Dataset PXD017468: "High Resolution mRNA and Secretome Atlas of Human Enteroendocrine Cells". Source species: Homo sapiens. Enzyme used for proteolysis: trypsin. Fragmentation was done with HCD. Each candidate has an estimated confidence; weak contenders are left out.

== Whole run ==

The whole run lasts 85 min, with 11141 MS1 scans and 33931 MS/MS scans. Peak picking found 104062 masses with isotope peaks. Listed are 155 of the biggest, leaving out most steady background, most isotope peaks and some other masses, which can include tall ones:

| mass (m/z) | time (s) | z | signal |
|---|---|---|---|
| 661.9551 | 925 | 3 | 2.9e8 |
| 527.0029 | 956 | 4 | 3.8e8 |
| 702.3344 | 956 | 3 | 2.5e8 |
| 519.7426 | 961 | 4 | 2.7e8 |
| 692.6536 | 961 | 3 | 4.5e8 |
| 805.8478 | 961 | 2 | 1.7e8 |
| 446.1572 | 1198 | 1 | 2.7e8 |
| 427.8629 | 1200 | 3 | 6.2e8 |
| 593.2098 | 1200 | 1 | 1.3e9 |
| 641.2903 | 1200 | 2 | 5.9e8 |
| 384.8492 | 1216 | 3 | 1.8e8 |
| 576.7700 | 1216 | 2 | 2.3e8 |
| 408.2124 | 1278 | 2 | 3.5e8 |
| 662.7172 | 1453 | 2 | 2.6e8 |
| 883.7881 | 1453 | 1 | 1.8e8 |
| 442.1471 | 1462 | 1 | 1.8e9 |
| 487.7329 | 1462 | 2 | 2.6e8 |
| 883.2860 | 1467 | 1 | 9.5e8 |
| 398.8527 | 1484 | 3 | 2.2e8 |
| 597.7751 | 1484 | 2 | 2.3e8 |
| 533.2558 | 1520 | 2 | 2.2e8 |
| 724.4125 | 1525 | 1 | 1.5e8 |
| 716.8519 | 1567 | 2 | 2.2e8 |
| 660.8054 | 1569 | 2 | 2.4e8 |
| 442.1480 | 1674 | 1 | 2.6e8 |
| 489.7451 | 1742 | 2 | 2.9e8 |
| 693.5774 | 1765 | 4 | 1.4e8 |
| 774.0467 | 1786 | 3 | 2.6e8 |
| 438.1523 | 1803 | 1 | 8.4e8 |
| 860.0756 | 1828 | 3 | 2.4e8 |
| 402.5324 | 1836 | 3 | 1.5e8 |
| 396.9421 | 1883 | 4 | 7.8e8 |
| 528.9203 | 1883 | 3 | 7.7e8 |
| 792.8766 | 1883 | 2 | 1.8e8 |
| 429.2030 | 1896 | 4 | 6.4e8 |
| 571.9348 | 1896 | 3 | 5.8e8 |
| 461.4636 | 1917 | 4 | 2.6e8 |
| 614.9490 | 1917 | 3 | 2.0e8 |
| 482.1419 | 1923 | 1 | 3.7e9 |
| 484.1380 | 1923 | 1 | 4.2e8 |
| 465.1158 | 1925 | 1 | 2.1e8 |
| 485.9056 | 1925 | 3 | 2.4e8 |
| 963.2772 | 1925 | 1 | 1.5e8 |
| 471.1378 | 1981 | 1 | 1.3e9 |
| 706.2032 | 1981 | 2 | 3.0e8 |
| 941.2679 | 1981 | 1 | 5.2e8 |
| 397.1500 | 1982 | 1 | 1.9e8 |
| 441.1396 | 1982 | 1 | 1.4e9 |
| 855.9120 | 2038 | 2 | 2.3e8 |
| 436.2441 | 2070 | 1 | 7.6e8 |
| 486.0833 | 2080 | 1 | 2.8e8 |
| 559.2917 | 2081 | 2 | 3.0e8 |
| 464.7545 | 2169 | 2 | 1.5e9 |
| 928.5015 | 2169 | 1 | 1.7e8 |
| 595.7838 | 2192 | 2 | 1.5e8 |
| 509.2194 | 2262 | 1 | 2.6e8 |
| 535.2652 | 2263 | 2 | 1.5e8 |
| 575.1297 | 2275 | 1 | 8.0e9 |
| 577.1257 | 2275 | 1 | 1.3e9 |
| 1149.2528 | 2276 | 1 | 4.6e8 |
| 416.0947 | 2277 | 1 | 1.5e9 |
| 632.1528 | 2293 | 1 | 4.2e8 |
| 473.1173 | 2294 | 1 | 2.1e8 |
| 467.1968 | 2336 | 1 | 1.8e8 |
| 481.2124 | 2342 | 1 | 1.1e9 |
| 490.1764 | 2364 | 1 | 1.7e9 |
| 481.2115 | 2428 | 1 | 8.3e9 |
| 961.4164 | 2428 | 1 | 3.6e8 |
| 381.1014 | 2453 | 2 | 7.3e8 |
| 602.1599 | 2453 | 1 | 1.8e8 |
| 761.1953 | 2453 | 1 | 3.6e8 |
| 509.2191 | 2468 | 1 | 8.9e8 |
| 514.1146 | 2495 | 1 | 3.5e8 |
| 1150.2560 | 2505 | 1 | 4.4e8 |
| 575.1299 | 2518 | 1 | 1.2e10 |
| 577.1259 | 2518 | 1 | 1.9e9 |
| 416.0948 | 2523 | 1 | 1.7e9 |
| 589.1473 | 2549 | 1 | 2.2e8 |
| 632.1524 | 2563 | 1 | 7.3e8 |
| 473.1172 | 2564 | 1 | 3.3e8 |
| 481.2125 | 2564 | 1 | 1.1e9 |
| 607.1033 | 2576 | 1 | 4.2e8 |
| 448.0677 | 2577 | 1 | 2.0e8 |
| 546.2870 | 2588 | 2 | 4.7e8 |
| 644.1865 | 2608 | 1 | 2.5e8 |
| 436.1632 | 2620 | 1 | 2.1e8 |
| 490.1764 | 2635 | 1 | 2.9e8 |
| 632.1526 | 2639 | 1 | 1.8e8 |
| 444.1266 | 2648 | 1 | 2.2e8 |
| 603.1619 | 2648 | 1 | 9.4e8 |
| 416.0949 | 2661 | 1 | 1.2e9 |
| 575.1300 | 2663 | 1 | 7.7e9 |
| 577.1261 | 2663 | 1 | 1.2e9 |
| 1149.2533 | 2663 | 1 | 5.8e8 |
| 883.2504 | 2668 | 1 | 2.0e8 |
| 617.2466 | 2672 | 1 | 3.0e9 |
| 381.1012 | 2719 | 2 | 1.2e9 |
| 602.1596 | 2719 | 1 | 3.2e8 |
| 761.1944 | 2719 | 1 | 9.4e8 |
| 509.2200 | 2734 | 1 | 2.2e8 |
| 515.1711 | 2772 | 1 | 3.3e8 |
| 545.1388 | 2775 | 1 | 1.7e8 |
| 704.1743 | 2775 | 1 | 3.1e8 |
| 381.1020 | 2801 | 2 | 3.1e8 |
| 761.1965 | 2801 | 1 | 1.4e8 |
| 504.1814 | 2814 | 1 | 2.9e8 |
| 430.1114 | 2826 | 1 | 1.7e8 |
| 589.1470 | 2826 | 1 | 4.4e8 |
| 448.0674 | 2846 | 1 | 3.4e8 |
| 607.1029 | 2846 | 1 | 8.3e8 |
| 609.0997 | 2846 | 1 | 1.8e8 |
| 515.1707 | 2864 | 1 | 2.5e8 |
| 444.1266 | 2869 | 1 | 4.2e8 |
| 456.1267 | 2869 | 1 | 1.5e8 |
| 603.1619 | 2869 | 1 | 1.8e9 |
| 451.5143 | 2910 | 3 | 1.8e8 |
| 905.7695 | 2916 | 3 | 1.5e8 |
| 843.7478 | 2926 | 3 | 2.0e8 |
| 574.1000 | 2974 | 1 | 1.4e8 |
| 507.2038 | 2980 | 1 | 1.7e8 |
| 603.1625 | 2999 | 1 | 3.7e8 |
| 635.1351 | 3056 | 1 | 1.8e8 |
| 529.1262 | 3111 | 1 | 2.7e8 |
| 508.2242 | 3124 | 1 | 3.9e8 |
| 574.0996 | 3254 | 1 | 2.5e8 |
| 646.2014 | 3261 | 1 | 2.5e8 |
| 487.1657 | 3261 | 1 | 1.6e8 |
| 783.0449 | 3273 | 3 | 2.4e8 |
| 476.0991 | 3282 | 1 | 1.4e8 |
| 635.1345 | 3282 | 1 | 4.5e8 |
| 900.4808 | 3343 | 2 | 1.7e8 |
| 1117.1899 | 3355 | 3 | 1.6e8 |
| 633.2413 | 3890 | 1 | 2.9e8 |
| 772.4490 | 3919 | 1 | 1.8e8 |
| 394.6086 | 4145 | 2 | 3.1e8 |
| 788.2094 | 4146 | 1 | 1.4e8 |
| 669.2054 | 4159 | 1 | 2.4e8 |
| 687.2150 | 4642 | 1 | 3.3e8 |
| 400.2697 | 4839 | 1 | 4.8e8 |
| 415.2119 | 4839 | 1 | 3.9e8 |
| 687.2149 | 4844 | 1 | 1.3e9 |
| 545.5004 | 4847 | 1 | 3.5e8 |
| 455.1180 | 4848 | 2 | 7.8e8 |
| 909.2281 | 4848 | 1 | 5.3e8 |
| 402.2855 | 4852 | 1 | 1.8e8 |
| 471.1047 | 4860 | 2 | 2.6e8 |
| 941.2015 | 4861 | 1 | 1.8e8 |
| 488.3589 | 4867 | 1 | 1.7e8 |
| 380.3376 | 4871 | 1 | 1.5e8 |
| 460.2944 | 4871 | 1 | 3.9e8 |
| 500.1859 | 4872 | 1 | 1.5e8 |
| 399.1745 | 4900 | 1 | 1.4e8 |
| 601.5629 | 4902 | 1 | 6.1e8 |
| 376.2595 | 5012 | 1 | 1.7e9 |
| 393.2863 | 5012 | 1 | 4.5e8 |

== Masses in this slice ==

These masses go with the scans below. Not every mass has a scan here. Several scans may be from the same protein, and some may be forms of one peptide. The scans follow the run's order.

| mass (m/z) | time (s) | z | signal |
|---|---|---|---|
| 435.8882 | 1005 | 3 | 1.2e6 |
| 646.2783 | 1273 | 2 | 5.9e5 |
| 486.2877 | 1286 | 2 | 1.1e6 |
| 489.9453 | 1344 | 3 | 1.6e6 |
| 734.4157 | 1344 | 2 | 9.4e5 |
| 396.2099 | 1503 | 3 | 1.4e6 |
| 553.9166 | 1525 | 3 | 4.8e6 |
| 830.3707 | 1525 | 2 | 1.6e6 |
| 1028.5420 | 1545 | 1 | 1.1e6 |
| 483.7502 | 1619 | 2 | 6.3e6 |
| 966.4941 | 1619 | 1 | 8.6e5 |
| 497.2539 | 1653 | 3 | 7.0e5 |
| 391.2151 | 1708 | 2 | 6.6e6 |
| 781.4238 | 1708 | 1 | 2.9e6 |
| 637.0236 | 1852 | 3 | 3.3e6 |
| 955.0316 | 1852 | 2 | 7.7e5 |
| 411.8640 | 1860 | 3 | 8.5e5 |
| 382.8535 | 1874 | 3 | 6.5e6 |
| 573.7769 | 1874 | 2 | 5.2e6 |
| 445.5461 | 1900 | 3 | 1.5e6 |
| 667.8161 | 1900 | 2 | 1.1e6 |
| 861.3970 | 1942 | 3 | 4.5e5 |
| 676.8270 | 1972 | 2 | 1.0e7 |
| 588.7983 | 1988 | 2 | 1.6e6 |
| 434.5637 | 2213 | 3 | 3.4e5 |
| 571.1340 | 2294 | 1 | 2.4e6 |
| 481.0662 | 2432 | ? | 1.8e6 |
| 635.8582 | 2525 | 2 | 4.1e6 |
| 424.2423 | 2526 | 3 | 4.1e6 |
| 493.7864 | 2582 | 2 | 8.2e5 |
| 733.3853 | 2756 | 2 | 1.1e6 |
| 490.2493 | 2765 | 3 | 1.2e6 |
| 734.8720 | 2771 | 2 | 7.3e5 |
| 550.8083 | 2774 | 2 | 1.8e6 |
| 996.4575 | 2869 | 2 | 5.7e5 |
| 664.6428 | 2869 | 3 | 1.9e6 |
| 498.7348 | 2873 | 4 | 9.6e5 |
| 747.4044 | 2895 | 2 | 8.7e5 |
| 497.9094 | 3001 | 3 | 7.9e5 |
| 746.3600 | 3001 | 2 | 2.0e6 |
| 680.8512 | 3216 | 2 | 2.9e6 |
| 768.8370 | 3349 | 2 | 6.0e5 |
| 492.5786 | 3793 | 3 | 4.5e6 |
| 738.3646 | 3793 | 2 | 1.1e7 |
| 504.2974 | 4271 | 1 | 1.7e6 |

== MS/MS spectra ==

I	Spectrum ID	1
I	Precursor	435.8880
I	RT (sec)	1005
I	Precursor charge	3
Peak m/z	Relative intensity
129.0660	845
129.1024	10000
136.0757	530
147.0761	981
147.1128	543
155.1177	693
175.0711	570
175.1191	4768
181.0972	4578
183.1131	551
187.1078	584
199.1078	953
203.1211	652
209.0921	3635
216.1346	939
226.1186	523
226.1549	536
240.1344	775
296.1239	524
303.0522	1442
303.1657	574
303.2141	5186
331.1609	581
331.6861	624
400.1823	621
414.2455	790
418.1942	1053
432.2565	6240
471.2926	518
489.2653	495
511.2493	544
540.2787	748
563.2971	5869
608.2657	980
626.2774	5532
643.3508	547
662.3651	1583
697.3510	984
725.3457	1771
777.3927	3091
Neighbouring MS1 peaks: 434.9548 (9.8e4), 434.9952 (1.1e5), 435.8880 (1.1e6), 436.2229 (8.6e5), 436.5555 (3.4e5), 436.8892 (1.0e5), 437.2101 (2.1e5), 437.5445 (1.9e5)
Sequence: no reliable match

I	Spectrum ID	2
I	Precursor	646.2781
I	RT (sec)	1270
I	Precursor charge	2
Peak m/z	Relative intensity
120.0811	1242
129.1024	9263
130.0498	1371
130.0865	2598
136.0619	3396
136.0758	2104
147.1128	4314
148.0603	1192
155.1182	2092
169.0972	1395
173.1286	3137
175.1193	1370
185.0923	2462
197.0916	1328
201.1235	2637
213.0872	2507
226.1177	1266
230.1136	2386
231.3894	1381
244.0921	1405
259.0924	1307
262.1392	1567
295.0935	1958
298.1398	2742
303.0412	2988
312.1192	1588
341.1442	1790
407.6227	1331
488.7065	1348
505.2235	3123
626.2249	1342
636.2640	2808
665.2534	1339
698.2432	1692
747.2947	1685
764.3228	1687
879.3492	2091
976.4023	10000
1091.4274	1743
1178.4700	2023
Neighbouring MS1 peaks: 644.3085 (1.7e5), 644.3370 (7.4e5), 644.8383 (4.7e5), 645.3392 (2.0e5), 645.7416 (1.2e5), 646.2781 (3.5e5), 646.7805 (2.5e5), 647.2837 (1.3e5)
Sequence: LSDPDQMNEDK
Confidence: 99%
Alternatives: none close
Assigned peaks: 129.1024 (y1-H2O), 130.0865 (y1-NH3), 147.1128 (y1), 173.1286 (a2), 185.0923 (internal DP-CO), 201.1235 (b2), 213.0872 (internal DP), 244.0921 (internal DQ), 262.1392 (y2), 298.1398 (b3-H2O), 341.1442 (internal PDQ), 488.7065 (y8^2), 505.2235 (y4), 636.2640 (y5), 747.2947 (y6-NH3), 764.3228 (y6), 879.3492 (y7), 976.4023 (y8), 1091.4274 (y9), 1178.4700 (y10)

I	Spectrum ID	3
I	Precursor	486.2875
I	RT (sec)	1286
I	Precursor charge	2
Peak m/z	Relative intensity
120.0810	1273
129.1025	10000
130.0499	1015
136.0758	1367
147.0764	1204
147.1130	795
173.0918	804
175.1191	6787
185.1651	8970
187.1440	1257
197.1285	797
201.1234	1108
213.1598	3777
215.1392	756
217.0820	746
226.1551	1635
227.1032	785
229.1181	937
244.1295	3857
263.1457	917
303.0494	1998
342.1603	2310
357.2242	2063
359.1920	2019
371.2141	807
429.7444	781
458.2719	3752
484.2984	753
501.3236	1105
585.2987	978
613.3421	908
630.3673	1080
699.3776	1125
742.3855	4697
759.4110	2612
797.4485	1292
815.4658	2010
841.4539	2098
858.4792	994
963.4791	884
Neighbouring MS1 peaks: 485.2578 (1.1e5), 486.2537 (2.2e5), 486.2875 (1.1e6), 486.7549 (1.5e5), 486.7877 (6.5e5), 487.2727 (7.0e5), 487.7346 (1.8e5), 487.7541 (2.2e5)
Sequence: IVEELGRR
Confidence: 99%
Alternatives: none close
Assigned peaks: 175.1191 (y1), 185.1651 (a2), 201.1234 (internal VE-CO), 213.1598 (b2), 229.1181 (internal VE), 371.2141 (y3-NH3), 429.7444 (y7^2), 484.2984 (y4-NH3), 501.3236 (y4), 613.3421 (y5-NH3), 630.3673 (y5), 742.3855 (y6-NH3), 759.4110 (y6), 797.4485 (b7), 841.4539 (y7-NH3), 858.4792 (y7)

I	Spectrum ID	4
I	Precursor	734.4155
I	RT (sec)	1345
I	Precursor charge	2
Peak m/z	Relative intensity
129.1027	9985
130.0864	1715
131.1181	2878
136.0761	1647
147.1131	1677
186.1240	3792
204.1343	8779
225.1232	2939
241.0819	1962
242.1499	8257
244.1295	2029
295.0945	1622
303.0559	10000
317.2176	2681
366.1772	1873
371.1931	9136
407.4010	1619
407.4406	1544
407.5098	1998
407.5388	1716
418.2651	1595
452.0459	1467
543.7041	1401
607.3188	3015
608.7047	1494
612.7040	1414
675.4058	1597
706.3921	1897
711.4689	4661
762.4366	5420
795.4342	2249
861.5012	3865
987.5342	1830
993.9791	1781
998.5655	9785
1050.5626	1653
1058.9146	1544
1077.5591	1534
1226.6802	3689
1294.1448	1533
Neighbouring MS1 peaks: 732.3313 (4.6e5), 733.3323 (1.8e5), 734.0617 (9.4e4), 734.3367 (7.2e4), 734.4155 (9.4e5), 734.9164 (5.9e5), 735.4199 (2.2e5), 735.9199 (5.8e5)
Sequence: LQEVHVSKETIGK
Confidence: 99%
Alternatives: none close
Assigned peaks: 129.1027 (y1-H2O), 130.0864 (y1-NH3), 147.1131 (y1), 186.1240 (y2-H2O), 204.1343 (y2), 225.1232 (b2-NH3), 242.1499 (b2), 317.2176 (y3), 366.1772 (internal EVH), 371.1931 (b3), 418.2651 (y4), 607.3188 (b5), 675.4058 (y6), 706.3921 (b6), 762.4366 (y7), 861.5012 (y8), 998.5655 (y9), 1050.5626 (b9), 1226.6802 (y11)

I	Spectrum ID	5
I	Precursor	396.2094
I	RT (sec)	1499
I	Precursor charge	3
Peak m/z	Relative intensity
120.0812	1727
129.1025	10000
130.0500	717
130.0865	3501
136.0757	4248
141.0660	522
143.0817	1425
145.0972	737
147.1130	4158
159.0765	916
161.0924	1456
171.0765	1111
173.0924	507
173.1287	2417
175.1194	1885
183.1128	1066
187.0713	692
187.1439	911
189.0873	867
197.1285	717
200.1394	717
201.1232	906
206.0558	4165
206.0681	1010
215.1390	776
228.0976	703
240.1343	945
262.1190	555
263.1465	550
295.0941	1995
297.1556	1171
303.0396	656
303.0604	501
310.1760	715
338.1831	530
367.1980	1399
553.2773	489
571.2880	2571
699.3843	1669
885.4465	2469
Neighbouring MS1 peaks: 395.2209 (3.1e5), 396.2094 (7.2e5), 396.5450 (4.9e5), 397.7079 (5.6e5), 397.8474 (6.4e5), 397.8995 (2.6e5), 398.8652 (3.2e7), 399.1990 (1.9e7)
Sequence: LSTGEKGFGYK
Confidence: 99%
Alternatives: none close
Assigned peaks: 120.0812 (imm(F)), 129.1025 (y1-H2O), 130.0865 (y1-NH3), 136.0757 (imm(Y)), 141.0660 (internal TG-H2O), 147.1130 (y1), 159.0765 (internal TG), 161.0924 (internal ST-CO), 171.0765 (internal ST-H2O), 173.1287 (a2), 183.1128 (b2-H2O), 187.0713 (internal GE), 189.0873 (internal ST), 201.1232 (b2), 262.1190 (internal GFG), 310.1760 (y2), 367.1980 (y3), 571.2880 (y5), 699.3843 (y6), 885.4465 (y8)

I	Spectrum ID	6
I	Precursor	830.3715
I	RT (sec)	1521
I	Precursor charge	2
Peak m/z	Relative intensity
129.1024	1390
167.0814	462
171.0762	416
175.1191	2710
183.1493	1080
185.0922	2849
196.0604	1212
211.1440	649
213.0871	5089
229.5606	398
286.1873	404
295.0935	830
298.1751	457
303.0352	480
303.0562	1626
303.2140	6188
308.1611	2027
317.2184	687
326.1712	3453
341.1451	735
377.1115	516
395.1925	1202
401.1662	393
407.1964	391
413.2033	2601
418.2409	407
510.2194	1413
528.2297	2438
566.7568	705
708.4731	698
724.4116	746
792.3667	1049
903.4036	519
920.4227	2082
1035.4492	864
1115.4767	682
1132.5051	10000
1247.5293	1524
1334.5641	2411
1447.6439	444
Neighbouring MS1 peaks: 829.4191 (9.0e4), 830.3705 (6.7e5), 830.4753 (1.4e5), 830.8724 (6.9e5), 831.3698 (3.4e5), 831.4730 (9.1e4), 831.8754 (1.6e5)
Sequence: DPLSDPDQMNEDKR
Confidence: 99%
Alternatives: none close
Assigned peaks: 175.1191 (y1), 183.1493 (internal PL-CO), 185.0922 (a2), 211.1440 (internal PL), 213.0871 (b2), 286.1873 (y2-NH3), 298.1751 (a3), 303.2140 (y2), 308.1611 (b3-H2O), 326.1712 (b3), 341.1451 (internal PDQ), 395.1925 (b4-H2O), 413.2033 (b4), 418.2409 (y3), 510.2194 (b5-H2O), 528.2297 (b5), 566.7568 (y9^2), 792.3667 (y6), 903.4036 (y7-NH3), 920.4227 (y7), 1035.4492 (y8), 1115.4767 (y9-NH3), 1132.5051 (y9), 1247.5293 (y10), 1334.5641 (y11), 1447.6439 (y12)

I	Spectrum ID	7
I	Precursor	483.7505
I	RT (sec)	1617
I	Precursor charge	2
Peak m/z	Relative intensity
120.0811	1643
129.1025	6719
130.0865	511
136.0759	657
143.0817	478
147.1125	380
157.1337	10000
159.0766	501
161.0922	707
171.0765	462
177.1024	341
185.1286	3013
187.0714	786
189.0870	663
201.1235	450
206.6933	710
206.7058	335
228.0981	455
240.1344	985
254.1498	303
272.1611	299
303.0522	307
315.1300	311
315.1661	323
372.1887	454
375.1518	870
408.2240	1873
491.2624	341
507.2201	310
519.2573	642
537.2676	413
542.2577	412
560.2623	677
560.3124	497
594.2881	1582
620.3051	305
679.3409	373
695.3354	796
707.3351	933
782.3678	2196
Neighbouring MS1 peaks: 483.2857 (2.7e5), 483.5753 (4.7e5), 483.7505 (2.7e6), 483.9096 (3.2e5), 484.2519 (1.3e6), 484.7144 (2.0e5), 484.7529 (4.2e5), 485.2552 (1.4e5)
Sequence: ALSTGEKGFG
Confidence: 99%
Alternatives: none close
Assigned peaks: 120.0811 (imm(F)), 157.1337 (a2), 159.0766 (internal TG), 161.0922 (internal ST-CO), 171.0765 (internal ST-H2O), 185.1286 (b2), 187.0714 (internal GE), 189.0870 (internal ST), 201.1235 (internal LS), 254.1498 (b3-H2O), 272.1611 (b3), 315.1661 (internal GEK), 372.1887 (internal GEKG), 375.1518 (internal STGE), 408.2240 (y4), 519.2573 (y5-H2O), 537.2676 (y5), 594.2881 (y6), 695.3354 (y7), 782.3678 (y8)

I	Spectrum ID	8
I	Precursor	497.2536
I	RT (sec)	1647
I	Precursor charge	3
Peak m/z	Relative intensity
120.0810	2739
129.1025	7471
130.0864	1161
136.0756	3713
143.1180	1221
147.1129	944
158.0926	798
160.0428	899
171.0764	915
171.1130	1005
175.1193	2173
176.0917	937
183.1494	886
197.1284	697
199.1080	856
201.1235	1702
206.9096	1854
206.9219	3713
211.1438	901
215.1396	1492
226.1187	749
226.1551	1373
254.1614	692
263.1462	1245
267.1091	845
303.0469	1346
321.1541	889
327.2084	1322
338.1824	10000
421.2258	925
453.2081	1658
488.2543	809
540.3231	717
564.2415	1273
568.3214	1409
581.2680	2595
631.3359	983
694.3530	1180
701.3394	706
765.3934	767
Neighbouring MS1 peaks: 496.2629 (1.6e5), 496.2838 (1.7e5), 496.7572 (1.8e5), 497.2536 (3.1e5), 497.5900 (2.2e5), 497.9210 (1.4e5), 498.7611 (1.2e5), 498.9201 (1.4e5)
Sequence: (ac)-ADPRDKALQDYR
Confidence: 98%
Alternatives: none close
Assigned peaks: 136.0756 (imm(Y)), 158.0926 (y1-NH3), 175.1193 (y1), 321.1541 (y2-NH3), 338.1824 (y2), 421.2258 (y10^3), 453.2081 (y3), 564.2415 (y4-NH3), 568.3214 (internal PRDKA), 581.2680 (y4), 631.3359 (y10^2), 694.3530 (y5), 765.3934 (y6)

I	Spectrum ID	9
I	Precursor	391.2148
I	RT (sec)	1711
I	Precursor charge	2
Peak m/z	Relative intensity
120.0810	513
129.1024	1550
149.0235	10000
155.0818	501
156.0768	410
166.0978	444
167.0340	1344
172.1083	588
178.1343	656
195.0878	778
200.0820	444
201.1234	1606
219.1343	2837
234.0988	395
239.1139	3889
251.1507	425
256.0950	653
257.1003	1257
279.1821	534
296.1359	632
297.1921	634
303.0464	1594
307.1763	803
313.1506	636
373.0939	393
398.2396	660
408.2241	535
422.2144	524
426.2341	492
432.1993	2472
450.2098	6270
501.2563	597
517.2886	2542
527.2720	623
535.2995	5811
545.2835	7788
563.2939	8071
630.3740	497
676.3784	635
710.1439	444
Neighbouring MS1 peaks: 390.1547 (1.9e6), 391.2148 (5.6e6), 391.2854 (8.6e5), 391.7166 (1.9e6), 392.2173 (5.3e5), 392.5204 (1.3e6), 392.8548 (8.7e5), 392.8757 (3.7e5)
Sequence: HTGPGILS
Confidence: 90%
Alternatives: HTGPGLLS [10%]
The I/L forms fit the peaks equally well.
Assigned peaks (first sequence): 155.0818 (internal GP), 201.1234 (y2-H2O), 219.1343 (y2), 239.1139 (b2), 296.1359 (b3), 313.1506 (internal TGPG), 422.2144 (a5), 432.1993 (b5-H2O), 450.2098 (b5), 535.2995 (a6), 545.2835 (b6-H2O), 563.2939 (b6), 676.3784 (b7)

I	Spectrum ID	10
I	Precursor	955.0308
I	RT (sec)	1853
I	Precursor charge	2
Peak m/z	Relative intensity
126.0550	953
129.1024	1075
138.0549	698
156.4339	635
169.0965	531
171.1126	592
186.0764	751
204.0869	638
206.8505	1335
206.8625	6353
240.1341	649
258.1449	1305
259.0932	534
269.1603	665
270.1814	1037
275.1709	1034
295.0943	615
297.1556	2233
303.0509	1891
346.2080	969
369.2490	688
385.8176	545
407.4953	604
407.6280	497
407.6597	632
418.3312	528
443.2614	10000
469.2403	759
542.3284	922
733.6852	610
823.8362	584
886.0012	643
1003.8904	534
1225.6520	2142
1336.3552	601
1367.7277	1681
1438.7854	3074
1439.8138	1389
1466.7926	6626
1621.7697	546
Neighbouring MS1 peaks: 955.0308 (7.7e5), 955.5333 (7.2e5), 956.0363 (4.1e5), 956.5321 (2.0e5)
Sequence: AVVVLTGGRGAEDAAVPAQK
Confidence: 90%
Alternatives: none close
Assigned peaks: 129.1024 (y1-H2O), 169.0965 (internal PA), 171.1126 (b2), 258.1449 (y2-NH3), 270.1814 (b3), 275.1709 (y2), 297.1556 (internal PAQ), 346.2080 (y3), 369.2490 (b4), 443.2614 (y4), 542.3284 (y5), 1225.6520 (b13), 1367.7277 (b15), 1466.7926 (b16)

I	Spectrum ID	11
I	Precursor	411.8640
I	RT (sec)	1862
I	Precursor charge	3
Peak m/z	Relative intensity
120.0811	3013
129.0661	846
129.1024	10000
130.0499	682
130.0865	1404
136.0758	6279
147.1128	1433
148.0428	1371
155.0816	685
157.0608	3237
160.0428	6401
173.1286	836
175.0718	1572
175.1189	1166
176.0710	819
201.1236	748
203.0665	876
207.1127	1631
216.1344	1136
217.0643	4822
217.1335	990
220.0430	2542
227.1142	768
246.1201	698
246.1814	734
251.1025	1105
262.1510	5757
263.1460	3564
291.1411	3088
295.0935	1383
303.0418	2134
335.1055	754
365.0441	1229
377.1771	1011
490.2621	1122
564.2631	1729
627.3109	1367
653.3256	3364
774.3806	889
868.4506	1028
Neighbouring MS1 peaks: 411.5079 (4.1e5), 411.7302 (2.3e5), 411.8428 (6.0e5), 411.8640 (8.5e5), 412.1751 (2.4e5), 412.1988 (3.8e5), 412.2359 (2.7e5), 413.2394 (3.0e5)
Sequence: SDYSKYLDSR
Confidence: 99%
Alternatives: none close
Assigned peaks: 136.0758 (imm(Y)), 175.0718 (a2), 175.1189 (y1), 203.0665 (b2), 262.1510 (y2), 377.1771 (y3), 490.2621 (y4), 653.3256 (y5), 868.4506 (y7)

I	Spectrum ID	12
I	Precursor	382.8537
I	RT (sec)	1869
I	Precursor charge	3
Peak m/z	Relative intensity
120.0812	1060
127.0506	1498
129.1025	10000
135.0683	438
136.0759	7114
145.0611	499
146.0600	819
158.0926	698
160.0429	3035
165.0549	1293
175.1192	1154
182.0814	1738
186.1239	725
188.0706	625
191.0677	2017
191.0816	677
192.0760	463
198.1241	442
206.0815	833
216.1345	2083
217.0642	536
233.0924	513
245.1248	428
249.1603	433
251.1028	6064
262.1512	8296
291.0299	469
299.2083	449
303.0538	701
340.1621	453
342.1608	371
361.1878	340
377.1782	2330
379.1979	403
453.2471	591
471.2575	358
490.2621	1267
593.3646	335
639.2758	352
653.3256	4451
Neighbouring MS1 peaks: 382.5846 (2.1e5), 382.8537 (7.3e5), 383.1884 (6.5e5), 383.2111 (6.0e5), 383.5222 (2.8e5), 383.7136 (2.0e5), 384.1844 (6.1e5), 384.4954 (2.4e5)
Against scan 11, the neutral mass is about 87.03 Da lighter. The peaks in common include that scan's y1, y2, y3, y4 and y5.
Sequence: DYSKYLDSR
Confidence: 99%
Alternatives: none close
Assigned peaks: 136.0759 (imm(Y)), 158.0926 (y1-NH3), 175.1192 (y1), 198.1241 (internal SK-H2O), 216.1345 (internal SK), 245.1248 (y2-NH3), 251.1028 (a2), 262.1512 (y2), 361.1878 (internal YSK-H2O), 377.1782 (y3), 379.1979 (internal YSK), 490.2621 (y4), 639.2758 (b5-H2O), 653.3256 (y5)

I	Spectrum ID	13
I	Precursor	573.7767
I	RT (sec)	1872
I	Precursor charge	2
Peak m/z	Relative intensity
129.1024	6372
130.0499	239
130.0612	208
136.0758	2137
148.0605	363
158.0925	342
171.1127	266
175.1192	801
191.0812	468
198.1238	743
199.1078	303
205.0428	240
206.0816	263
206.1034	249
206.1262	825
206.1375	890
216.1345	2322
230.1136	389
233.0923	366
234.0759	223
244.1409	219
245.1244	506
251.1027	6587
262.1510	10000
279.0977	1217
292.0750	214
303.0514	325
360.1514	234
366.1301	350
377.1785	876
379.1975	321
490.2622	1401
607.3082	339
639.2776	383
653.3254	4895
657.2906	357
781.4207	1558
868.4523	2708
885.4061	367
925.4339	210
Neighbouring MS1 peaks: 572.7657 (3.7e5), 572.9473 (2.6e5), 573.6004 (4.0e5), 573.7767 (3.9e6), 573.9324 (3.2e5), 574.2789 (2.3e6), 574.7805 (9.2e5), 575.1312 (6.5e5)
Same neutral mass as scan 12, in a different charge state and at about the same time. Shared peaks include that scan's y1, y2, y3, y4 and y5.
Sequence: DYSKYLDSR
Confidence: 99%
Alternatives: none close
Assigned peaks: 136.0758 (imm(Y)), 158.0925 (y1-NH3), 175.1192 (y1), 198.1238 (internal SK-H2O), 216.1345 (internal SK), 244.1409 (y2-H2O), 245.1244 (y2-NH3), 251.1027 (a2), 262.1510 (y2), 279.0977 (b2), 360.1514 (y3-NH3), 366.1301 (b3), 377.1785 (y3), 379.1975 (internal YSK), 490.2622 (y4), 639.2776 (b5-H2O), 653.3254 (y5), 657.2906 (b5), 781.4207 (y6), 868.4523 (y7), 885.4061 (b7)

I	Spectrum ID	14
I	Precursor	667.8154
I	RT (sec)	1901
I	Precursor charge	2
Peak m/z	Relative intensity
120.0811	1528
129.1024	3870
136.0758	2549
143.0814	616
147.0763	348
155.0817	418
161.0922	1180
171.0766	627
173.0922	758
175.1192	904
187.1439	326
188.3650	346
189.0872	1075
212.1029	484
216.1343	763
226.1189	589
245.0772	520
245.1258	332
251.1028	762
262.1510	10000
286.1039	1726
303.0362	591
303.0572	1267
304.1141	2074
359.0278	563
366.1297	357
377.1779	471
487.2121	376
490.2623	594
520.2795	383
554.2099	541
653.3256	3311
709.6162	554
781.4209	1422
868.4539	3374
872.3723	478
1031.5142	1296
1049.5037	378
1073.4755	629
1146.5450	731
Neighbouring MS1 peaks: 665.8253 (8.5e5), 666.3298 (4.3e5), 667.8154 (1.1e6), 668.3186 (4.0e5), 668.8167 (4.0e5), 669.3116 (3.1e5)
Compared with scan 11, the neutral mass is about 101.05 Da heavier. The peaks in common include that scan's y1, y2, y3, y4, y5 and y7. Shifted by that mass: scan 11's b2 to 304.1141 (b3 here).
Sequence: TSDYSKYLDSR
Confidence: 99%
Alternatives: none close
Assigned peaks: 136.0758 (imm(Y)), 161.0922 (a2), 171.0766 (b2-H2O), 175.1192 (y1), 189.0872 (b2), 216.1343 (internal SK), 245.1258 (y2-NH3), 251.1028 (internal YS), 262.1510 (y2), 286.1039 (b3-H2O), 304.1141 (b3), 366.1297 (internal SDY), 377.1779 (y3), 490.2623 (y4), 520.2795 (internal KYLD), 554.2099 (b5), 653.3256 (y5), 781.4209 (y6), 868.4539 (y7), 1031.5142 (y8), 1073.4755 (b9), 1146.5450 (y9)

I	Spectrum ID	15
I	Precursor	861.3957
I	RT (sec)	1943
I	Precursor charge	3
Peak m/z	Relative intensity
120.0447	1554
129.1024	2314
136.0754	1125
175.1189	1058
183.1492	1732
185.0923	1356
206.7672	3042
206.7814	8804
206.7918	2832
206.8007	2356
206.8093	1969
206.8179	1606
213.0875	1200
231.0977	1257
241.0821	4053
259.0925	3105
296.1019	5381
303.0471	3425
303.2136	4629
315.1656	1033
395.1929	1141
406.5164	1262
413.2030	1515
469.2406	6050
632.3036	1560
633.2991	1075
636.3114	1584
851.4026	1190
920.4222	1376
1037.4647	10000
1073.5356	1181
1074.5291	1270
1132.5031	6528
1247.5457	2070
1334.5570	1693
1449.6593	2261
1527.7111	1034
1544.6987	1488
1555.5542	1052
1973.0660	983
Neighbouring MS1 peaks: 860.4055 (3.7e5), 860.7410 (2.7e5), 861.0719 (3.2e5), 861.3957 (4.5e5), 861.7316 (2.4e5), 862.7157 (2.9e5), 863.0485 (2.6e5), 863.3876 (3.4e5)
Sequence: SRSFSASQADPLSDPDQMNEDKR via the M+1 peak
Confidence: 90%
Alternatives: none close
Assigned peaks: 175.1189 (y1), 303.2136 (y2), 413.2030 (internal DPLS), 636.3114 (b6), 851.4026 (b8), 920.4222 (y7), 1037.4647 (b10), 1132.5031 (y9), 1334.5570 (y11), 1449.6593 (b14), 1544.6987 (y13)

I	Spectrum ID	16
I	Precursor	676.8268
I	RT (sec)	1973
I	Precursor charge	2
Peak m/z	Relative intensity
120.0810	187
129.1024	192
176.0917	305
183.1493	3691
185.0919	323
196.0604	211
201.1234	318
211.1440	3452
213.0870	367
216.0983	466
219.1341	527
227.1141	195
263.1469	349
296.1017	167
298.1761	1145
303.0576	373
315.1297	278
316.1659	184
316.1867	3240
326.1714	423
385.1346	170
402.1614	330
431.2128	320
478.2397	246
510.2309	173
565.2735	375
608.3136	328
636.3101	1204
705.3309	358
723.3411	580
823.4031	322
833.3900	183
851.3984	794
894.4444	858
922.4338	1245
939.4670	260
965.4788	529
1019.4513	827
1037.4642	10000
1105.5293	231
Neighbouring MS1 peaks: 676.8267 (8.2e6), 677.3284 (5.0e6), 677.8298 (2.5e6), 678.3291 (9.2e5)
Sequence: SRSFSASQADPLS
Confidence: 99%
Alternatives: none close
Assigned peaks: 120.0810 (imm(F)), 183.1493 (internal PL-CO), 185.0919 (internal DP-CO), 201.1234 (y2-H2O), 211.1440 (internal PL), 213.0870 (internal DP), 216.0983 (internal SQ), 219.1341 (y2), 227.1141 (b2-NH3), 298.1761 (y3-H2O), 315.1297 (internal QAD), 316.1867 (y3), 326.1714 (internal DPL), 402.1614 (internal SQAD), 431.2128 (y4), 478.2397 (b4), 510.2309 (b10-H2O^2), 565.2735 (b5), 608.3136 (a6), 636.3101 (b6), 705.3309 (b7-H2O), 723.3411 (b7), 823.4031 (a8), 833.3900 (b8-H2O), 851.3984 (b8), 894.4444 (a9), 922.4338 (b9), 1019.4513 (b10-H2O), 1037.4642 (b10)

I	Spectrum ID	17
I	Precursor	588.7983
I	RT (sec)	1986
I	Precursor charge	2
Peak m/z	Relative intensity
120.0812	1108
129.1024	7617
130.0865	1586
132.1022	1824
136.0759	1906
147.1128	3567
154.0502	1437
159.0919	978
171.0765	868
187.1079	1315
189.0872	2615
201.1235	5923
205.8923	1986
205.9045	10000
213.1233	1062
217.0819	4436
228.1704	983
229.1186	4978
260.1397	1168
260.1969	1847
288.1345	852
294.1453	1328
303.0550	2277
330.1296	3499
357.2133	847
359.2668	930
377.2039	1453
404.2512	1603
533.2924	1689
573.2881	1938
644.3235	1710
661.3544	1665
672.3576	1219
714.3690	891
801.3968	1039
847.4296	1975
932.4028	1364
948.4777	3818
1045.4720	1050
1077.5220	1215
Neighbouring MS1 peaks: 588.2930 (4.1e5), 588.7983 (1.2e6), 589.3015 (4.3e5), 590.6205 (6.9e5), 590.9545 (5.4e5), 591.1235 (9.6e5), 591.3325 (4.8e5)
Sequence: VETWQEGSLK
Confidence: 99%
Alternatives: none close
Assigned peaks: 129.1024 (y1-H2O), 130.0865 (y1-NH3), 147.1128 (y1), 159.0919 (imm(W)), 201.1235 (a2), 229.1186 (b2), 260.1969 (y2), 404.2512 (y4), 533.2924 (y5), 644.3235 (y6-NH3), 661.3544 (y6), 847.4296 (y7), 948.4777 (y8), 1077.5220 (y9)

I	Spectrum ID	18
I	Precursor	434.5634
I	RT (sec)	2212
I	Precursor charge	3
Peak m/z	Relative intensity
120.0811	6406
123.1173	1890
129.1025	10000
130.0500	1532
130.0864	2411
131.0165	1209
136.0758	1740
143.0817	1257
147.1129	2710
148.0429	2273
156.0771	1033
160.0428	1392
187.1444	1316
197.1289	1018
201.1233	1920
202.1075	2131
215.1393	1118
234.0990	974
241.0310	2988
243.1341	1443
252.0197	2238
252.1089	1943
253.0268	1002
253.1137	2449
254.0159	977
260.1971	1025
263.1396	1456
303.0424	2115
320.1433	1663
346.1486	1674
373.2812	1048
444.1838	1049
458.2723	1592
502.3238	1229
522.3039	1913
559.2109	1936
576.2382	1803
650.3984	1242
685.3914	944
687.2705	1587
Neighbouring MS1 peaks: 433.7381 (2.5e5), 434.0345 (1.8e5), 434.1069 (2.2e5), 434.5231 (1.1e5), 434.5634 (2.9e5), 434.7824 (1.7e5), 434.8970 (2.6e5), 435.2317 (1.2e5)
Sequence: DRGDDQLELIK
Confidence: 99%
Alternatives: none close
Assigned peaks: 129.1025 (y1-H2O), 130.0864 (y1-NH3), 147.1129 (y1), 156.0771 (b3-H2O^2), 187.1444 (y3^2), 260.1971 (y2), 373.2812 (y3), 444.1838 (b4), 502.3238 (y4), 559.2109 (b5), 687.2705 (b6)

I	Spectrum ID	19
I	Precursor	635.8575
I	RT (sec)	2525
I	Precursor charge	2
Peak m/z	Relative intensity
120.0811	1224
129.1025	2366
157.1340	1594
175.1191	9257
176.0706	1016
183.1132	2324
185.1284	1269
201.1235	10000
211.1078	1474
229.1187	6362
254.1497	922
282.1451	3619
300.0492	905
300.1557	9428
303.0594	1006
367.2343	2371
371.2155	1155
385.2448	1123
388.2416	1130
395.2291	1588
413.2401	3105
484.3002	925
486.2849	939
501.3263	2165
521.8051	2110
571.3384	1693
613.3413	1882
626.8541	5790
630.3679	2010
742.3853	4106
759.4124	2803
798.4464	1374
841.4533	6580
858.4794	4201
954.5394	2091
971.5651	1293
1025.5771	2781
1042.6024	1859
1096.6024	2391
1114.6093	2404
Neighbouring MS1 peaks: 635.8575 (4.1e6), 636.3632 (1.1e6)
Relative to scan 3, this peptide measures about 299.14 Da heavier. Shared peaks include that scan's y1, y4, y5, y6 and y7. Shifted by that mass: that scan's b7 to 1096.6024 (b10 here).
Sequence: EVAIVEELGRR
Confidence: 90%
Alternatives: none close
Assigned peaks: 157.1340 (internal AI-CO), 175.1191 (y1), 185.1284 (internal AI), 201.1235 (a2), 211.1078 (b2-H2O), 229.1187 (b2), 282.1451 (b3-H2O), 300.1557 (b3), 371.2155 (y3-NH3), 385.2448 (a4), 388.2416 (y3), 395.2291 (b4-H2O), 413.2401 (b4), 484.3002 (y4-NH3), 486.2849 (y8^2), 501.3263 (y4), 521.8051 (y9^2), 571.3384 (y10^2), 613.3413 (y5-NH3), 626.8541 (precursor-H2O^2), 630.3679 (y5), 742.3853 (y6-NH3), 759.4124 (y6), 841.4533 (y7-NH3), 858.4794 (y7), 954.5394 (y8-NH3), 971.5651 (y8), 1025.5771 (y9-NH3), 1042.6024 (y9), 1096.6024 (b10)

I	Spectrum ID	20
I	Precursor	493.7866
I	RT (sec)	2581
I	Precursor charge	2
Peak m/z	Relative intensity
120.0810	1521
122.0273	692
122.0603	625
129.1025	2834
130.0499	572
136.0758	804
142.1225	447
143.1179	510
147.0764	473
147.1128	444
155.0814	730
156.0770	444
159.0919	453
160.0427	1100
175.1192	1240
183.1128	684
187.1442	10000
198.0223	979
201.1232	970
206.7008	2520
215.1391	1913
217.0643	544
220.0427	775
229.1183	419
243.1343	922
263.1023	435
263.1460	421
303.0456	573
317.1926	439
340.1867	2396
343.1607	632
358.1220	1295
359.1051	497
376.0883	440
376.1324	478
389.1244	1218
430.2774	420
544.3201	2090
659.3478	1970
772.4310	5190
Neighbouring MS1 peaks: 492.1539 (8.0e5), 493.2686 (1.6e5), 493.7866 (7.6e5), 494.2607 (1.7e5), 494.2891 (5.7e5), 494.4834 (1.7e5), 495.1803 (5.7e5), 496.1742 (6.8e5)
Sequence: TILDNLAAR
Confidence: 99%
Alternatives: none close
Assigned peaks: 175.1192 (y1), 187.1442 (a2), 201.1232 (internal LD-CO), 215.1391 (b2), 229.1183 (internal LD), 317.1926 (y3), 343.1607 (internal LDN), 430.2774 (y4), 544.3201 (y5), 659.3478 (y6), 772.4310 (y7)

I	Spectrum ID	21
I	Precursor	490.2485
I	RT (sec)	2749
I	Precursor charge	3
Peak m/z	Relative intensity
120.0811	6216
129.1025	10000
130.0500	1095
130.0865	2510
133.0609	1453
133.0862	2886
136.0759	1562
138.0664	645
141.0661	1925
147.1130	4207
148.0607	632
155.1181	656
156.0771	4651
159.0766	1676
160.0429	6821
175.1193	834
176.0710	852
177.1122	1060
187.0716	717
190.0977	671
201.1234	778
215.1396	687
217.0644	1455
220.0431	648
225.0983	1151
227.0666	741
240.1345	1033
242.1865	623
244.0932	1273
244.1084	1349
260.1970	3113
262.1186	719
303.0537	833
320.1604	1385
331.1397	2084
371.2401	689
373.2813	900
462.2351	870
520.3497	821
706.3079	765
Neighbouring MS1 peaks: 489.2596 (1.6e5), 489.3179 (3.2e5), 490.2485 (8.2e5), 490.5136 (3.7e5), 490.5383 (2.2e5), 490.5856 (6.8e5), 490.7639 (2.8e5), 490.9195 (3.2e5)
Sequence: GEKFEDENFILK
Confidence: 99%
Alternatives: none close
Assigned peaks: 120.0811 (imm(F)), 129.1025 (y1-H2O), 130.0865 (y1-NH3), 147.1130 (y1), 159.0766 (a2), 187.0716 (b2), 242.1865 (y2-H2O), 260.1970 (y2), 373.2813 (y3), 462.2351 (b4), 520.3497 (y4), 706.3079 (b6)

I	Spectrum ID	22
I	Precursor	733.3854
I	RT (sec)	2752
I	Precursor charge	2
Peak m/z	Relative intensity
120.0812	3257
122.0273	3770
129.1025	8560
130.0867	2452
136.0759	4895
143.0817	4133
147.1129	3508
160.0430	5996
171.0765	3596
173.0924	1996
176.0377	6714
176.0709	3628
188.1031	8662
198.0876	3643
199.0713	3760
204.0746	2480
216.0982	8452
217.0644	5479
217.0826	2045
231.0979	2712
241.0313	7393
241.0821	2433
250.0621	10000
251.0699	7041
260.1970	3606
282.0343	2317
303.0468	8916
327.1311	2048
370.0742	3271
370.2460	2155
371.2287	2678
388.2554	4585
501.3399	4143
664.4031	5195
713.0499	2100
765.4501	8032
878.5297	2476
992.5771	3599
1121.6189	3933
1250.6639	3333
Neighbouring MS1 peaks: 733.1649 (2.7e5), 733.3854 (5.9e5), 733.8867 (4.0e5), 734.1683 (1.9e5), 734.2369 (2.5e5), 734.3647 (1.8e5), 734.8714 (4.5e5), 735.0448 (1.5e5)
Sequence: NTEENLTYLQLK
Confidence: 99%
Alternatives: none close
Assigned peaks: 129.1025 (y1-H2O), 130.0867 (y1-NH3), 136.0759 (imm(Y)), 147.1129 (y1), 188.1031 (a2), 198.0876 (b2-H2O), 199.0713 (b2-NH3), 216.0982 (b2), 231.0979 (internal TE), 260.1970 (y2), 327.1311 (b3-H2O), 370.2460 (y3-H2O), 371.2287 (y3-NH3), 388.2554 (y3), 501.3399 (y4), 664.4031 (y5), 765.4501 (y6), 878.5297 (y7), 992.5771 (y8), 1121.6189 (y9), 1250.6639 (y10)

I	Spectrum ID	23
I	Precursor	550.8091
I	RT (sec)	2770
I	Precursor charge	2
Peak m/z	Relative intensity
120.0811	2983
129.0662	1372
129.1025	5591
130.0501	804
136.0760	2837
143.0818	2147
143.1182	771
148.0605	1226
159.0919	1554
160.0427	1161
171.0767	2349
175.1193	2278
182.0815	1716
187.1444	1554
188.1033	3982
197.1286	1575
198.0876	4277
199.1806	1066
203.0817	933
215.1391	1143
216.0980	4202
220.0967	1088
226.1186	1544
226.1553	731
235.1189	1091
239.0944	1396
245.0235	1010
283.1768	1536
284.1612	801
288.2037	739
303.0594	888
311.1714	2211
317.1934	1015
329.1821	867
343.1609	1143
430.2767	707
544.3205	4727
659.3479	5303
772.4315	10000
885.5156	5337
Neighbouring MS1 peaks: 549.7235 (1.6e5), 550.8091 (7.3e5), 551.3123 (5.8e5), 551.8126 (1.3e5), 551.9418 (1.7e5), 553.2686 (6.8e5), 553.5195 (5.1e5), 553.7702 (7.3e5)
Compared with scan 20, the neutral mass is about 114.04 Da heavier. Recurring here: that scan's y1, y3, y4, y5, y6 and y7. Shifted by that mass: scan 20's b2 to 329.1821 (b3 here).
Sequence: NTILDNLAAR
Confidence: 99%
Alternatives: none close
Assigned peaks: 143.0818 (internal AA), 175.1193 (y1), 187.1444 (internal TI-CO), 188.1033 (a2), 197.1286 (internal TI-H2O), 198.0876 (b2-H2O), 215.1391 (internal TI), 216.0980 (b2), 311.1714 (b3-H2O), 317.1934 (y3), 329.1821 (b3), 343.1609 (internal LDN), 430.2767 (y4), 544.3205 (y5), 659.3479 (y6), 772.4315 (y7), 885.5156 (y8)

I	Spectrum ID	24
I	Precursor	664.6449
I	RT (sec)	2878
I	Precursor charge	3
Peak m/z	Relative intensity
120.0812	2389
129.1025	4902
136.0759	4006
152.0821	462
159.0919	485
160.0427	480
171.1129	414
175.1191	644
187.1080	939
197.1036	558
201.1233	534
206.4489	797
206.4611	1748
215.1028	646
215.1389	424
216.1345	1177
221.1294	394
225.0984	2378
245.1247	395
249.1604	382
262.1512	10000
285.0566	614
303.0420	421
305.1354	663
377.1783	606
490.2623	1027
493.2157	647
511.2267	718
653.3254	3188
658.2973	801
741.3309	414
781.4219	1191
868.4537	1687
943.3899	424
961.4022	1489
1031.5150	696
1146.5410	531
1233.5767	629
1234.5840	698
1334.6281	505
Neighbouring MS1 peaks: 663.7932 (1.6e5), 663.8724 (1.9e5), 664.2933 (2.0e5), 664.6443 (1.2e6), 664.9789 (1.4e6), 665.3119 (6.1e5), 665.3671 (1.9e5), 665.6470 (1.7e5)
Compared with scan 14, this peptide measures about 657.30 Da heavier. Shared peaks include that scan's y2, y3, y4, y5, y6, y7, y8 and y9. Shifted by that mass: that scan's b3 to 961.4022 (b9 here).
Sequence: HSQGTFTSDYSKYLDSR
Confidence: 99%
Alternatives: none close
Assigned peaks: 120.0812 (imm(F)), 136.0759 (imm(Y)), 175.1191 (y1), 197.1036 (a2), 216.1345 (internal SK), 225.0984 (b2), 245.1247 (y2-NH3), 262.1512 (y2), 377.1783 (y3), 490.2623 (y4), 493.2157 (b5-H2O), 511.2267 (b5), 653.3254 (y5), 658.2973 (b6), 741.3309 (b7-H2O), 781.4219 (y6), 868.4537 (y7), 943.3899 (b9-H2O), 961.4022 (b9), 1031.5150 (y8), 1146.5410 (y9), 1233.5767 (y10), 1234.5840 (y10 iso1), 1334.6281 (y11)

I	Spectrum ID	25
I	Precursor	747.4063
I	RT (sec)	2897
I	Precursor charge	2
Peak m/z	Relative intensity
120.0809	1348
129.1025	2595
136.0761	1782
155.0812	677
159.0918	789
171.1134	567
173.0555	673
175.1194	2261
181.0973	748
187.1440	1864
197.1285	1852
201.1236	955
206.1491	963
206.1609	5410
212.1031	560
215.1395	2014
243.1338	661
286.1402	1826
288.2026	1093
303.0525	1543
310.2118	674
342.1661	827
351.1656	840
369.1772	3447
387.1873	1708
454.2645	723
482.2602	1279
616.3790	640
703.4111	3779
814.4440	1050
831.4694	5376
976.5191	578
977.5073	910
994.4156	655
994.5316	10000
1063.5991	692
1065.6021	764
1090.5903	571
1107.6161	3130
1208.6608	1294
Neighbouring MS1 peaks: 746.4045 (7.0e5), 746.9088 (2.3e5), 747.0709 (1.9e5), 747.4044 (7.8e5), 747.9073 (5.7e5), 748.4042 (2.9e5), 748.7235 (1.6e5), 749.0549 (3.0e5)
Sequence: GDLTLYQSNTILR
Confidence: 99%
Alternatives: none close
Assigned peaks: 136.0761 (imm(Y)), 173.0555 (b2), 175.1194 (y1), 187.1440 (internal LT-CO), 197.1285 (internal LT-H2O), 215.1395 (internal LT), 286.1402 (b3), 288.2026 (y2), 369.1772 (b4-H2O), 387.1873 (b4), 482.2602 (b5-H2O), 616.3790 (y5), 703.4111 (y6), 814.4440 (y7-NH3), 831.4694 (y7), 976.5191 (y8-H2O), 977.5073 (y8-NH3), 994.5316 (y8), 1090.5903 (y9-NH3), 1107.6161 (y9), 1208.6608 (y10)

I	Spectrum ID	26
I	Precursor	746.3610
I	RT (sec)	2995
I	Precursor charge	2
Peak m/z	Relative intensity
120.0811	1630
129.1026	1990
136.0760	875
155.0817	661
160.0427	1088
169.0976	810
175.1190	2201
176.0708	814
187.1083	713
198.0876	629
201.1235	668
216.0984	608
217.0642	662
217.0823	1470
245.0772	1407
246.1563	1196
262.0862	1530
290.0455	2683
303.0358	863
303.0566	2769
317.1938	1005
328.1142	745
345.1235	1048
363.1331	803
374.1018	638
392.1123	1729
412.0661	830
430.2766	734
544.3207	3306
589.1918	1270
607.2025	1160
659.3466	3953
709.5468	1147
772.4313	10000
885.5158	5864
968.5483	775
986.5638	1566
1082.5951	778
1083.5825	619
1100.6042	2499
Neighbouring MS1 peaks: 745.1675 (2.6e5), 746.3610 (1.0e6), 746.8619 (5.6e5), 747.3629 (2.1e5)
Against scan 23, the neutral mass is about 391.10 Da heavier. Recurring here: scan 23's y1, y3, y4, y5, y6, y7 and y8. Shifted by that mass: scan 23's b2 to 607.2025 (b5 here).
Sequence: DEM(ox)NTILDNLAAR
Confidence: 99%
Alternatives: none close
Assigned peaks: 175.1190 (y1), 198.0876 (internal NT-H2O), 216.0984 (internal NT), 217.0823 (a2), 245.0772 (b2), 246.1563 (y2), 262.0862 (internal M(ox)N), 317.1938 (y3), 328.1142 (b3-CH4SO), 345.1235 (internal M(ox)NT-H2O), 363.1331 (internal M(ox)NT), 374.1018 (b3-H2O), 392.1123 (b3), 430.2766 (y4), 544.3207 (y5), 589.1918 (b5-H2O), 607.2025 (b5), 659.3466 (y6), 772.4313 (y7), 885.5158 (y8), 968.5483 (y9-H2O), 986.5638 (y9), 1082.5951 (y10-H2O), 1083.5825 (y10-NH3), 1100.6042 (y10)

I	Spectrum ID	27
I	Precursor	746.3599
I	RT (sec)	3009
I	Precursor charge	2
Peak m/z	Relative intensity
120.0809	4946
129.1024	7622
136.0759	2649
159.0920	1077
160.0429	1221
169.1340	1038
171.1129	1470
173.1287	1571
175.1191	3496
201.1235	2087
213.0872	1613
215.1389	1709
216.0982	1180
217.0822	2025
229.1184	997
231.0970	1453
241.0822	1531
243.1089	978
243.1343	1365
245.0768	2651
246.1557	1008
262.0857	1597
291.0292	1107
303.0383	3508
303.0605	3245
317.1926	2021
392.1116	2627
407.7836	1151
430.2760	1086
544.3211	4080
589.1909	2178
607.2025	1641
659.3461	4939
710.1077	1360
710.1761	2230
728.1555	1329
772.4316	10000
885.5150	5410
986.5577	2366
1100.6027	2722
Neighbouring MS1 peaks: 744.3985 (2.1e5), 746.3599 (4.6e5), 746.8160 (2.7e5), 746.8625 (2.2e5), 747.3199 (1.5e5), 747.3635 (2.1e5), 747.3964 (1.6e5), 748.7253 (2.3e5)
The same precursor as scan 26 and at about the same time. Shared peaks include scan 26's y3, y4, y5, y6, y7, y8, y9 and y10.
Sequence: DEM(ox)NTILDNLAAR
Confidence: 99%
Alternatives: none close
Assigned peaks: 175.1191 (y1), 201.1235 (internal LD-CO), 215.1389 (internal TI), 216.0982 (internal NT), 217.0822 (a2), 229.1184 (internal LD), 245.0768 (b2), 246.1557 (y2), 262.0857 (internal M(ox)N), 317.1926 (y3), 392.1116 (b3), 430.2760 (y4), 544.3211 (y5), 589.1909 (b5-H2O), 607.2025 (b5), 659.3461 (y6), 772.4316 (y7), 885.5150 (y8), 986.5577 (y9), 1100.6027 (y10)

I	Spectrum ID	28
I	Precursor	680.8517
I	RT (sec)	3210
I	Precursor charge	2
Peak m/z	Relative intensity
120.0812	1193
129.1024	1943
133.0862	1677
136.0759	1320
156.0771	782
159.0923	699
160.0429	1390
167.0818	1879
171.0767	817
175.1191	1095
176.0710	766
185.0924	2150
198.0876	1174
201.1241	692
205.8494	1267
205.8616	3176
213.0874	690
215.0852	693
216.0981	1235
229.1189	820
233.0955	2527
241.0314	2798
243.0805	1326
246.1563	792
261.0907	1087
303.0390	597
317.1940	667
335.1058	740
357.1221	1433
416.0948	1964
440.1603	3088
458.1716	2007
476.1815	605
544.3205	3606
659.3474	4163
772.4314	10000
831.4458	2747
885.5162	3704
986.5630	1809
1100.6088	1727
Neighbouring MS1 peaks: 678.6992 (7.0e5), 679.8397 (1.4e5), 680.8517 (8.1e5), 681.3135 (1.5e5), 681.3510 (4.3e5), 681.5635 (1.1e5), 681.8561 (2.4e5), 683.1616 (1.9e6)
Compared with scan 23, this peptide measures about 260.09 Da heavier. Shared peaks include scan 23's y1, y3, y5, y6, y7 and y8. Shifted by that mass: scan 23's b2 to 476.1815 (b4 here).
Sequence: EMNTILDNLAAR
Confidence: 99%
Alternatives: none close
Assigned peaks: 175.1191 (y1), 198.0876 (internal NT-H2O), 201.1241 (internal LD-CO), 216.0981 (internal NT), 229.1189 (internal LD), 233.0955 (a2), 243.0805 (b2-H2O), 246.1563 (y2), 261.0907 (b2), 317.1940 (y3), 357.1221 (b3-H2O), 458.1716 (b4-H2O), 476.1815 (b4), 544.3205 (y5), 659.3474 (y6), 772.4314 (y7), 885.5162 (y8), 986.5630 (y9), 1100.6088 (y10)

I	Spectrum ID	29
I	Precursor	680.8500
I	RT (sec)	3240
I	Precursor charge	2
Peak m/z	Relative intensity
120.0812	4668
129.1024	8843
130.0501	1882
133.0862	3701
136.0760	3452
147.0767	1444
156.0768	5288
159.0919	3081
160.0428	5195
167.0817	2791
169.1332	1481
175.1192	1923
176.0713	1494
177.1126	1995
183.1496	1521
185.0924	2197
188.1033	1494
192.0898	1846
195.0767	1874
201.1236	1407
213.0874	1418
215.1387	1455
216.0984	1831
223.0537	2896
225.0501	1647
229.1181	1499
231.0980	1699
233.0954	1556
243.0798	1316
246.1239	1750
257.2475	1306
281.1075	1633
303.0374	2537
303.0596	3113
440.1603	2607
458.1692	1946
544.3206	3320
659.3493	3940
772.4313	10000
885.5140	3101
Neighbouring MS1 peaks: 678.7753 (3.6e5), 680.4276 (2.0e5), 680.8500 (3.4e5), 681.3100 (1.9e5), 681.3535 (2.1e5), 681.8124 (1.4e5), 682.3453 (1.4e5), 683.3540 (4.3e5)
The same precursor as scan 28. The peaks in common include scan 28's y1, y5, y6, y7 and y8.
Sequence: EMNTILDNLAAR
Confidence: 90%
Alternatives: none close
Assigned peaks: 175.1192 (y1), 233.0954 (a2), 243.0798 (b2-H2O), 458.1692 (b4-H2O), 544.3206 (y5), 659.3493 (y6), 772.4313 (y7), 885.5140 (y8)

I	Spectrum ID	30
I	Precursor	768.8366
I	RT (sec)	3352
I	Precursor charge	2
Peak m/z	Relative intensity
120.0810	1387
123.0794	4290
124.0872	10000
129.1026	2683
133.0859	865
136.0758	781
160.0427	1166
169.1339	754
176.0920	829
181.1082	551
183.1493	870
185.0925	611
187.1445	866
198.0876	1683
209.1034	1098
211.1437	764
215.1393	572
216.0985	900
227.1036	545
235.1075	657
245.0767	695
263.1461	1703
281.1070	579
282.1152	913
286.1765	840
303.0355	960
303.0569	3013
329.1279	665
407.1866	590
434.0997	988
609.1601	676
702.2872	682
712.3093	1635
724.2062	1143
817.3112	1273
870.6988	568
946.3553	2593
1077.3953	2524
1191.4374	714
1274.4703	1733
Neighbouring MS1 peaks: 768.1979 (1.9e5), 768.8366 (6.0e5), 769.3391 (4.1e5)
Sequence: HADGSFSDEMNTIL
Confidence: 90%
Alternatives: none close
Assigned peaks: 120.0810 (imm(F)), 181.1082 (a2), 209.1034 (b2), 702.2872 (b7), 817.3112 (b8), 946.3553 (b9), 1077.3953 (b10), 1191.4374 (b11), 1274.4703 (b12-H2O)

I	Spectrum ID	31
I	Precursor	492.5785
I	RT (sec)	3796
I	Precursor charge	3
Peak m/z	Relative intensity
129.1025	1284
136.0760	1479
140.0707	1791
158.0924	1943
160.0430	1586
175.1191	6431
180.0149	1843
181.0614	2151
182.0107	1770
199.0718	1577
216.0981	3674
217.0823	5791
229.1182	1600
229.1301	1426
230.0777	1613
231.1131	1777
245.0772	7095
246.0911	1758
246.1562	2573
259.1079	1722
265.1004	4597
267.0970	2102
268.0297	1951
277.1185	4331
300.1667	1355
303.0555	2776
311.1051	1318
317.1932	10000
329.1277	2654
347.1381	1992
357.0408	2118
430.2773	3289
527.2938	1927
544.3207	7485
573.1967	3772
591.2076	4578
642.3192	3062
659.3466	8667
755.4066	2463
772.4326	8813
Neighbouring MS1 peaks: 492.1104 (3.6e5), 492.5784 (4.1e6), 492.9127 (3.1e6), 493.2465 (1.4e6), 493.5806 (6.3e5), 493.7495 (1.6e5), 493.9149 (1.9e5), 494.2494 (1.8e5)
Relative to scan 27, this peptide measures about 15.99 Da lighter. Recurring here: that scan's b2, y1, y2, y3, y4, y5, y6 and y7. Shifted by that mass: scan 27's b5 to 591.2076.
Sequence: DEMNTILDNLAAR
Confidence: 99%
Alternatives: none close
Assigned peaks: 158.0924 (y1-NH3), 175.1191 (y1), 216.0981 (internal NT), 217.0823 (a2), 229.1182 (internal LD), 229.1301 (y2-NH3), 230.0777 (internal DN), 245.0772 (b2), 246.0911 (internal MN), 246.1562 (y2), 300.1667 (y3-NH3), 317.1932 (y3), 329.1277 (internal MNT-H2O), 347.1381 (internal MNT), 430.2773 (y4), 527.2938 (y5-NH3), 544.3207 (y5), 573.1967 (b5-H2O), 591.2076 (b5), 642.3192 (y6-NH3), 659.3466 (y6), 755.4066 (y7-NH3), 772.4326 (y7)

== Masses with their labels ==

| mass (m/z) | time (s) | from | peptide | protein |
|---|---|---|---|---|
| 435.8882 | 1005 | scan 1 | not assigned | - |
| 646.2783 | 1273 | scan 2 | LSDPDQMNEDK | GCG |
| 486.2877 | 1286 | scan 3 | IVEELGRR | GCG |
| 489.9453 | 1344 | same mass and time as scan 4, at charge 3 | LQEVHVSKETIGK | VWA2 |
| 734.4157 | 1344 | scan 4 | LQEVHVSKETIGK | VWA2 |
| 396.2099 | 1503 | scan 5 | LSTGEKGFGYK | PPIA |
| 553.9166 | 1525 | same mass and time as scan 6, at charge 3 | DPLSDPDQMNEDKR | GCG |
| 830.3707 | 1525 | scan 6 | DPLSDPDQMNEDKR | GCG |
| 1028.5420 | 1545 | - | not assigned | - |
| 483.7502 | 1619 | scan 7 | ALSTGEKGFG | PPIA |
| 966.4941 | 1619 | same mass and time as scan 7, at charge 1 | ALSTGEKGFG | PPIA |
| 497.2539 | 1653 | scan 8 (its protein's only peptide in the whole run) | (ac)-ADPRDKALQDYR | PSMC6 (rests on one peptide) |
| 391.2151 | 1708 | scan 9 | HTGPGILS | PPIA (or a close relative) |
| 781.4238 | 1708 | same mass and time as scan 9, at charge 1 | HTGPGILS | PPIA (or a close relative) |
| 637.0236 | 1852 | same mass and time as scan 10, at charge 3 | AVVVLTGGRGAEDAAVPAQK | VWA2 |
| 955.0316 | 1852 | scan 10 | AVVVLTGGRGAEDAAVPAQK | VWA2 |
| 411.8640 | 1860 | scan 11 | SDYSKYLDSR | GCG |
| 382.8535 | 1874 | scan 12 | DYSKYLDSR | GCG |
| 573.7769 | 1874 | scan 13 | DYSKYLDSR | GCG |
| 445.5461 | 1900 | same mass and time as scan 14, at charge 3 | TSDYSKYLDSR | GCG |
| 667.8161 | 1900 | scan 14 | TSDYSKYLDSR | GCG |
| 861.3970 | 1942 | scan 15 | SRSFSASQADPLSDPDQMNEDKR via the M+1 peak | GCG |
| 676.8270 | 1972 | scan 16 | SRSFSASQADPLS | GCG |
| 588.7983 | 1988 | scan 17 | VETWQEGSLK | GSTP1 |
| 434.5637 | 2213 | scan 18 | DRGDDQLELIK | HNRNPC |
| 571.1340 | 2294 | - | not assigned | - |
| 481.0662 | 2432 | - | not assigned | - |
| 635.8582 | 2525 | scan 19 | EVAIVEELGRR | GCG |
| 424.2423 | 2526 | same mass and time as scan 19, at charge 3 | EVAIVEELGRR | GCG |
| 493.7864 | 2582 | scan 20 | TILDNLAAR | GCG |
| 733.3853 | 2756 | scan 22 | NTEENLTYLQLK | DSP |
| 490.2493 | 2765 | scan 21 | GEKFEDENFILK | PPIA |
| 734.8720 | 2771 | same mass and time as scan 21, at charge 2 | GEKFEDENFILK | PPIA |
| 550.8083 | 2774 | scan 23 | NTILDNLAAR | GCG |
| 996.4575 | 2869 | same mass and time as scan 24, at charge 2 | HSQGTFTSDYSKYLDSR | GCG |
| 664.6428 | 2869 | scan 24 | HSQGTFTSDYSKYLDSR | GCG |
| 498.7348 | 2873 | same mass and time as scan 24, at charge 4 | HSQGTFTSDYSKYLDSR | GCG |
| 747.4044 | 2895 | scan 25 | GDLTLYQSNTILR | GSTP1 |
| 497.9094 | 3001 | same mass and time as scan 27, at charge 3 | DEM(ox)NTILDNLAAR | GCG |
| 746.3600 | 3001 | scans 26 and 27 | DEM(ox)NTILDNLAAR | GCG |
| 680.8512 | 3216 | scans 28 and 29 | EMNTILDNLAAR | GCG |
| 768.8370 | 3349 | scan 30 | HADGSFSDEMNTIL | GCG |
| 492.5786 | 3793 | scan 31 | DEMNTILDNLAAR | GCG |
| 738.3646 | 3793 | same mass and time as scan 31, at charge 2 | DEMNTILDNLAAR | GCG |
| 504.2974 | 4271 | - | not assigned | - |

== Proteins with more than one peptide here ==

- Scans 2, 3, 6, 11, 12, 13, 14, 15, 16, 19, 20, 23, 24, 26, 27, 28, 29, 30 and 31: 15 peptides of Pro-glucagon (GCG, P01275). These scans cover residues 30-69 and 135-165 of its 180 residues.
- Scans 4 and 10: 2 peptides of von Willebrand factor A domain-containing protein 2 (VWA2, Q5GFL6). These scans cover residues 24-36 and 635-654 of its 755 residues.
- Scans 5, 7, 9 and 21: 4 peptides of Peptidyl-prolyl cis-trans isomerase A (PPIA, P62937). These scans cover residues 38-49 and 80-99 of its 165 residues. 1 of the peptides could also come from a close relative.
- Scans 17 and 25: 2 peptides of Glutathione S-transferase P (GSTP1, P09211). These scans cover residues 36-45 and 59-71 of its 210 residues.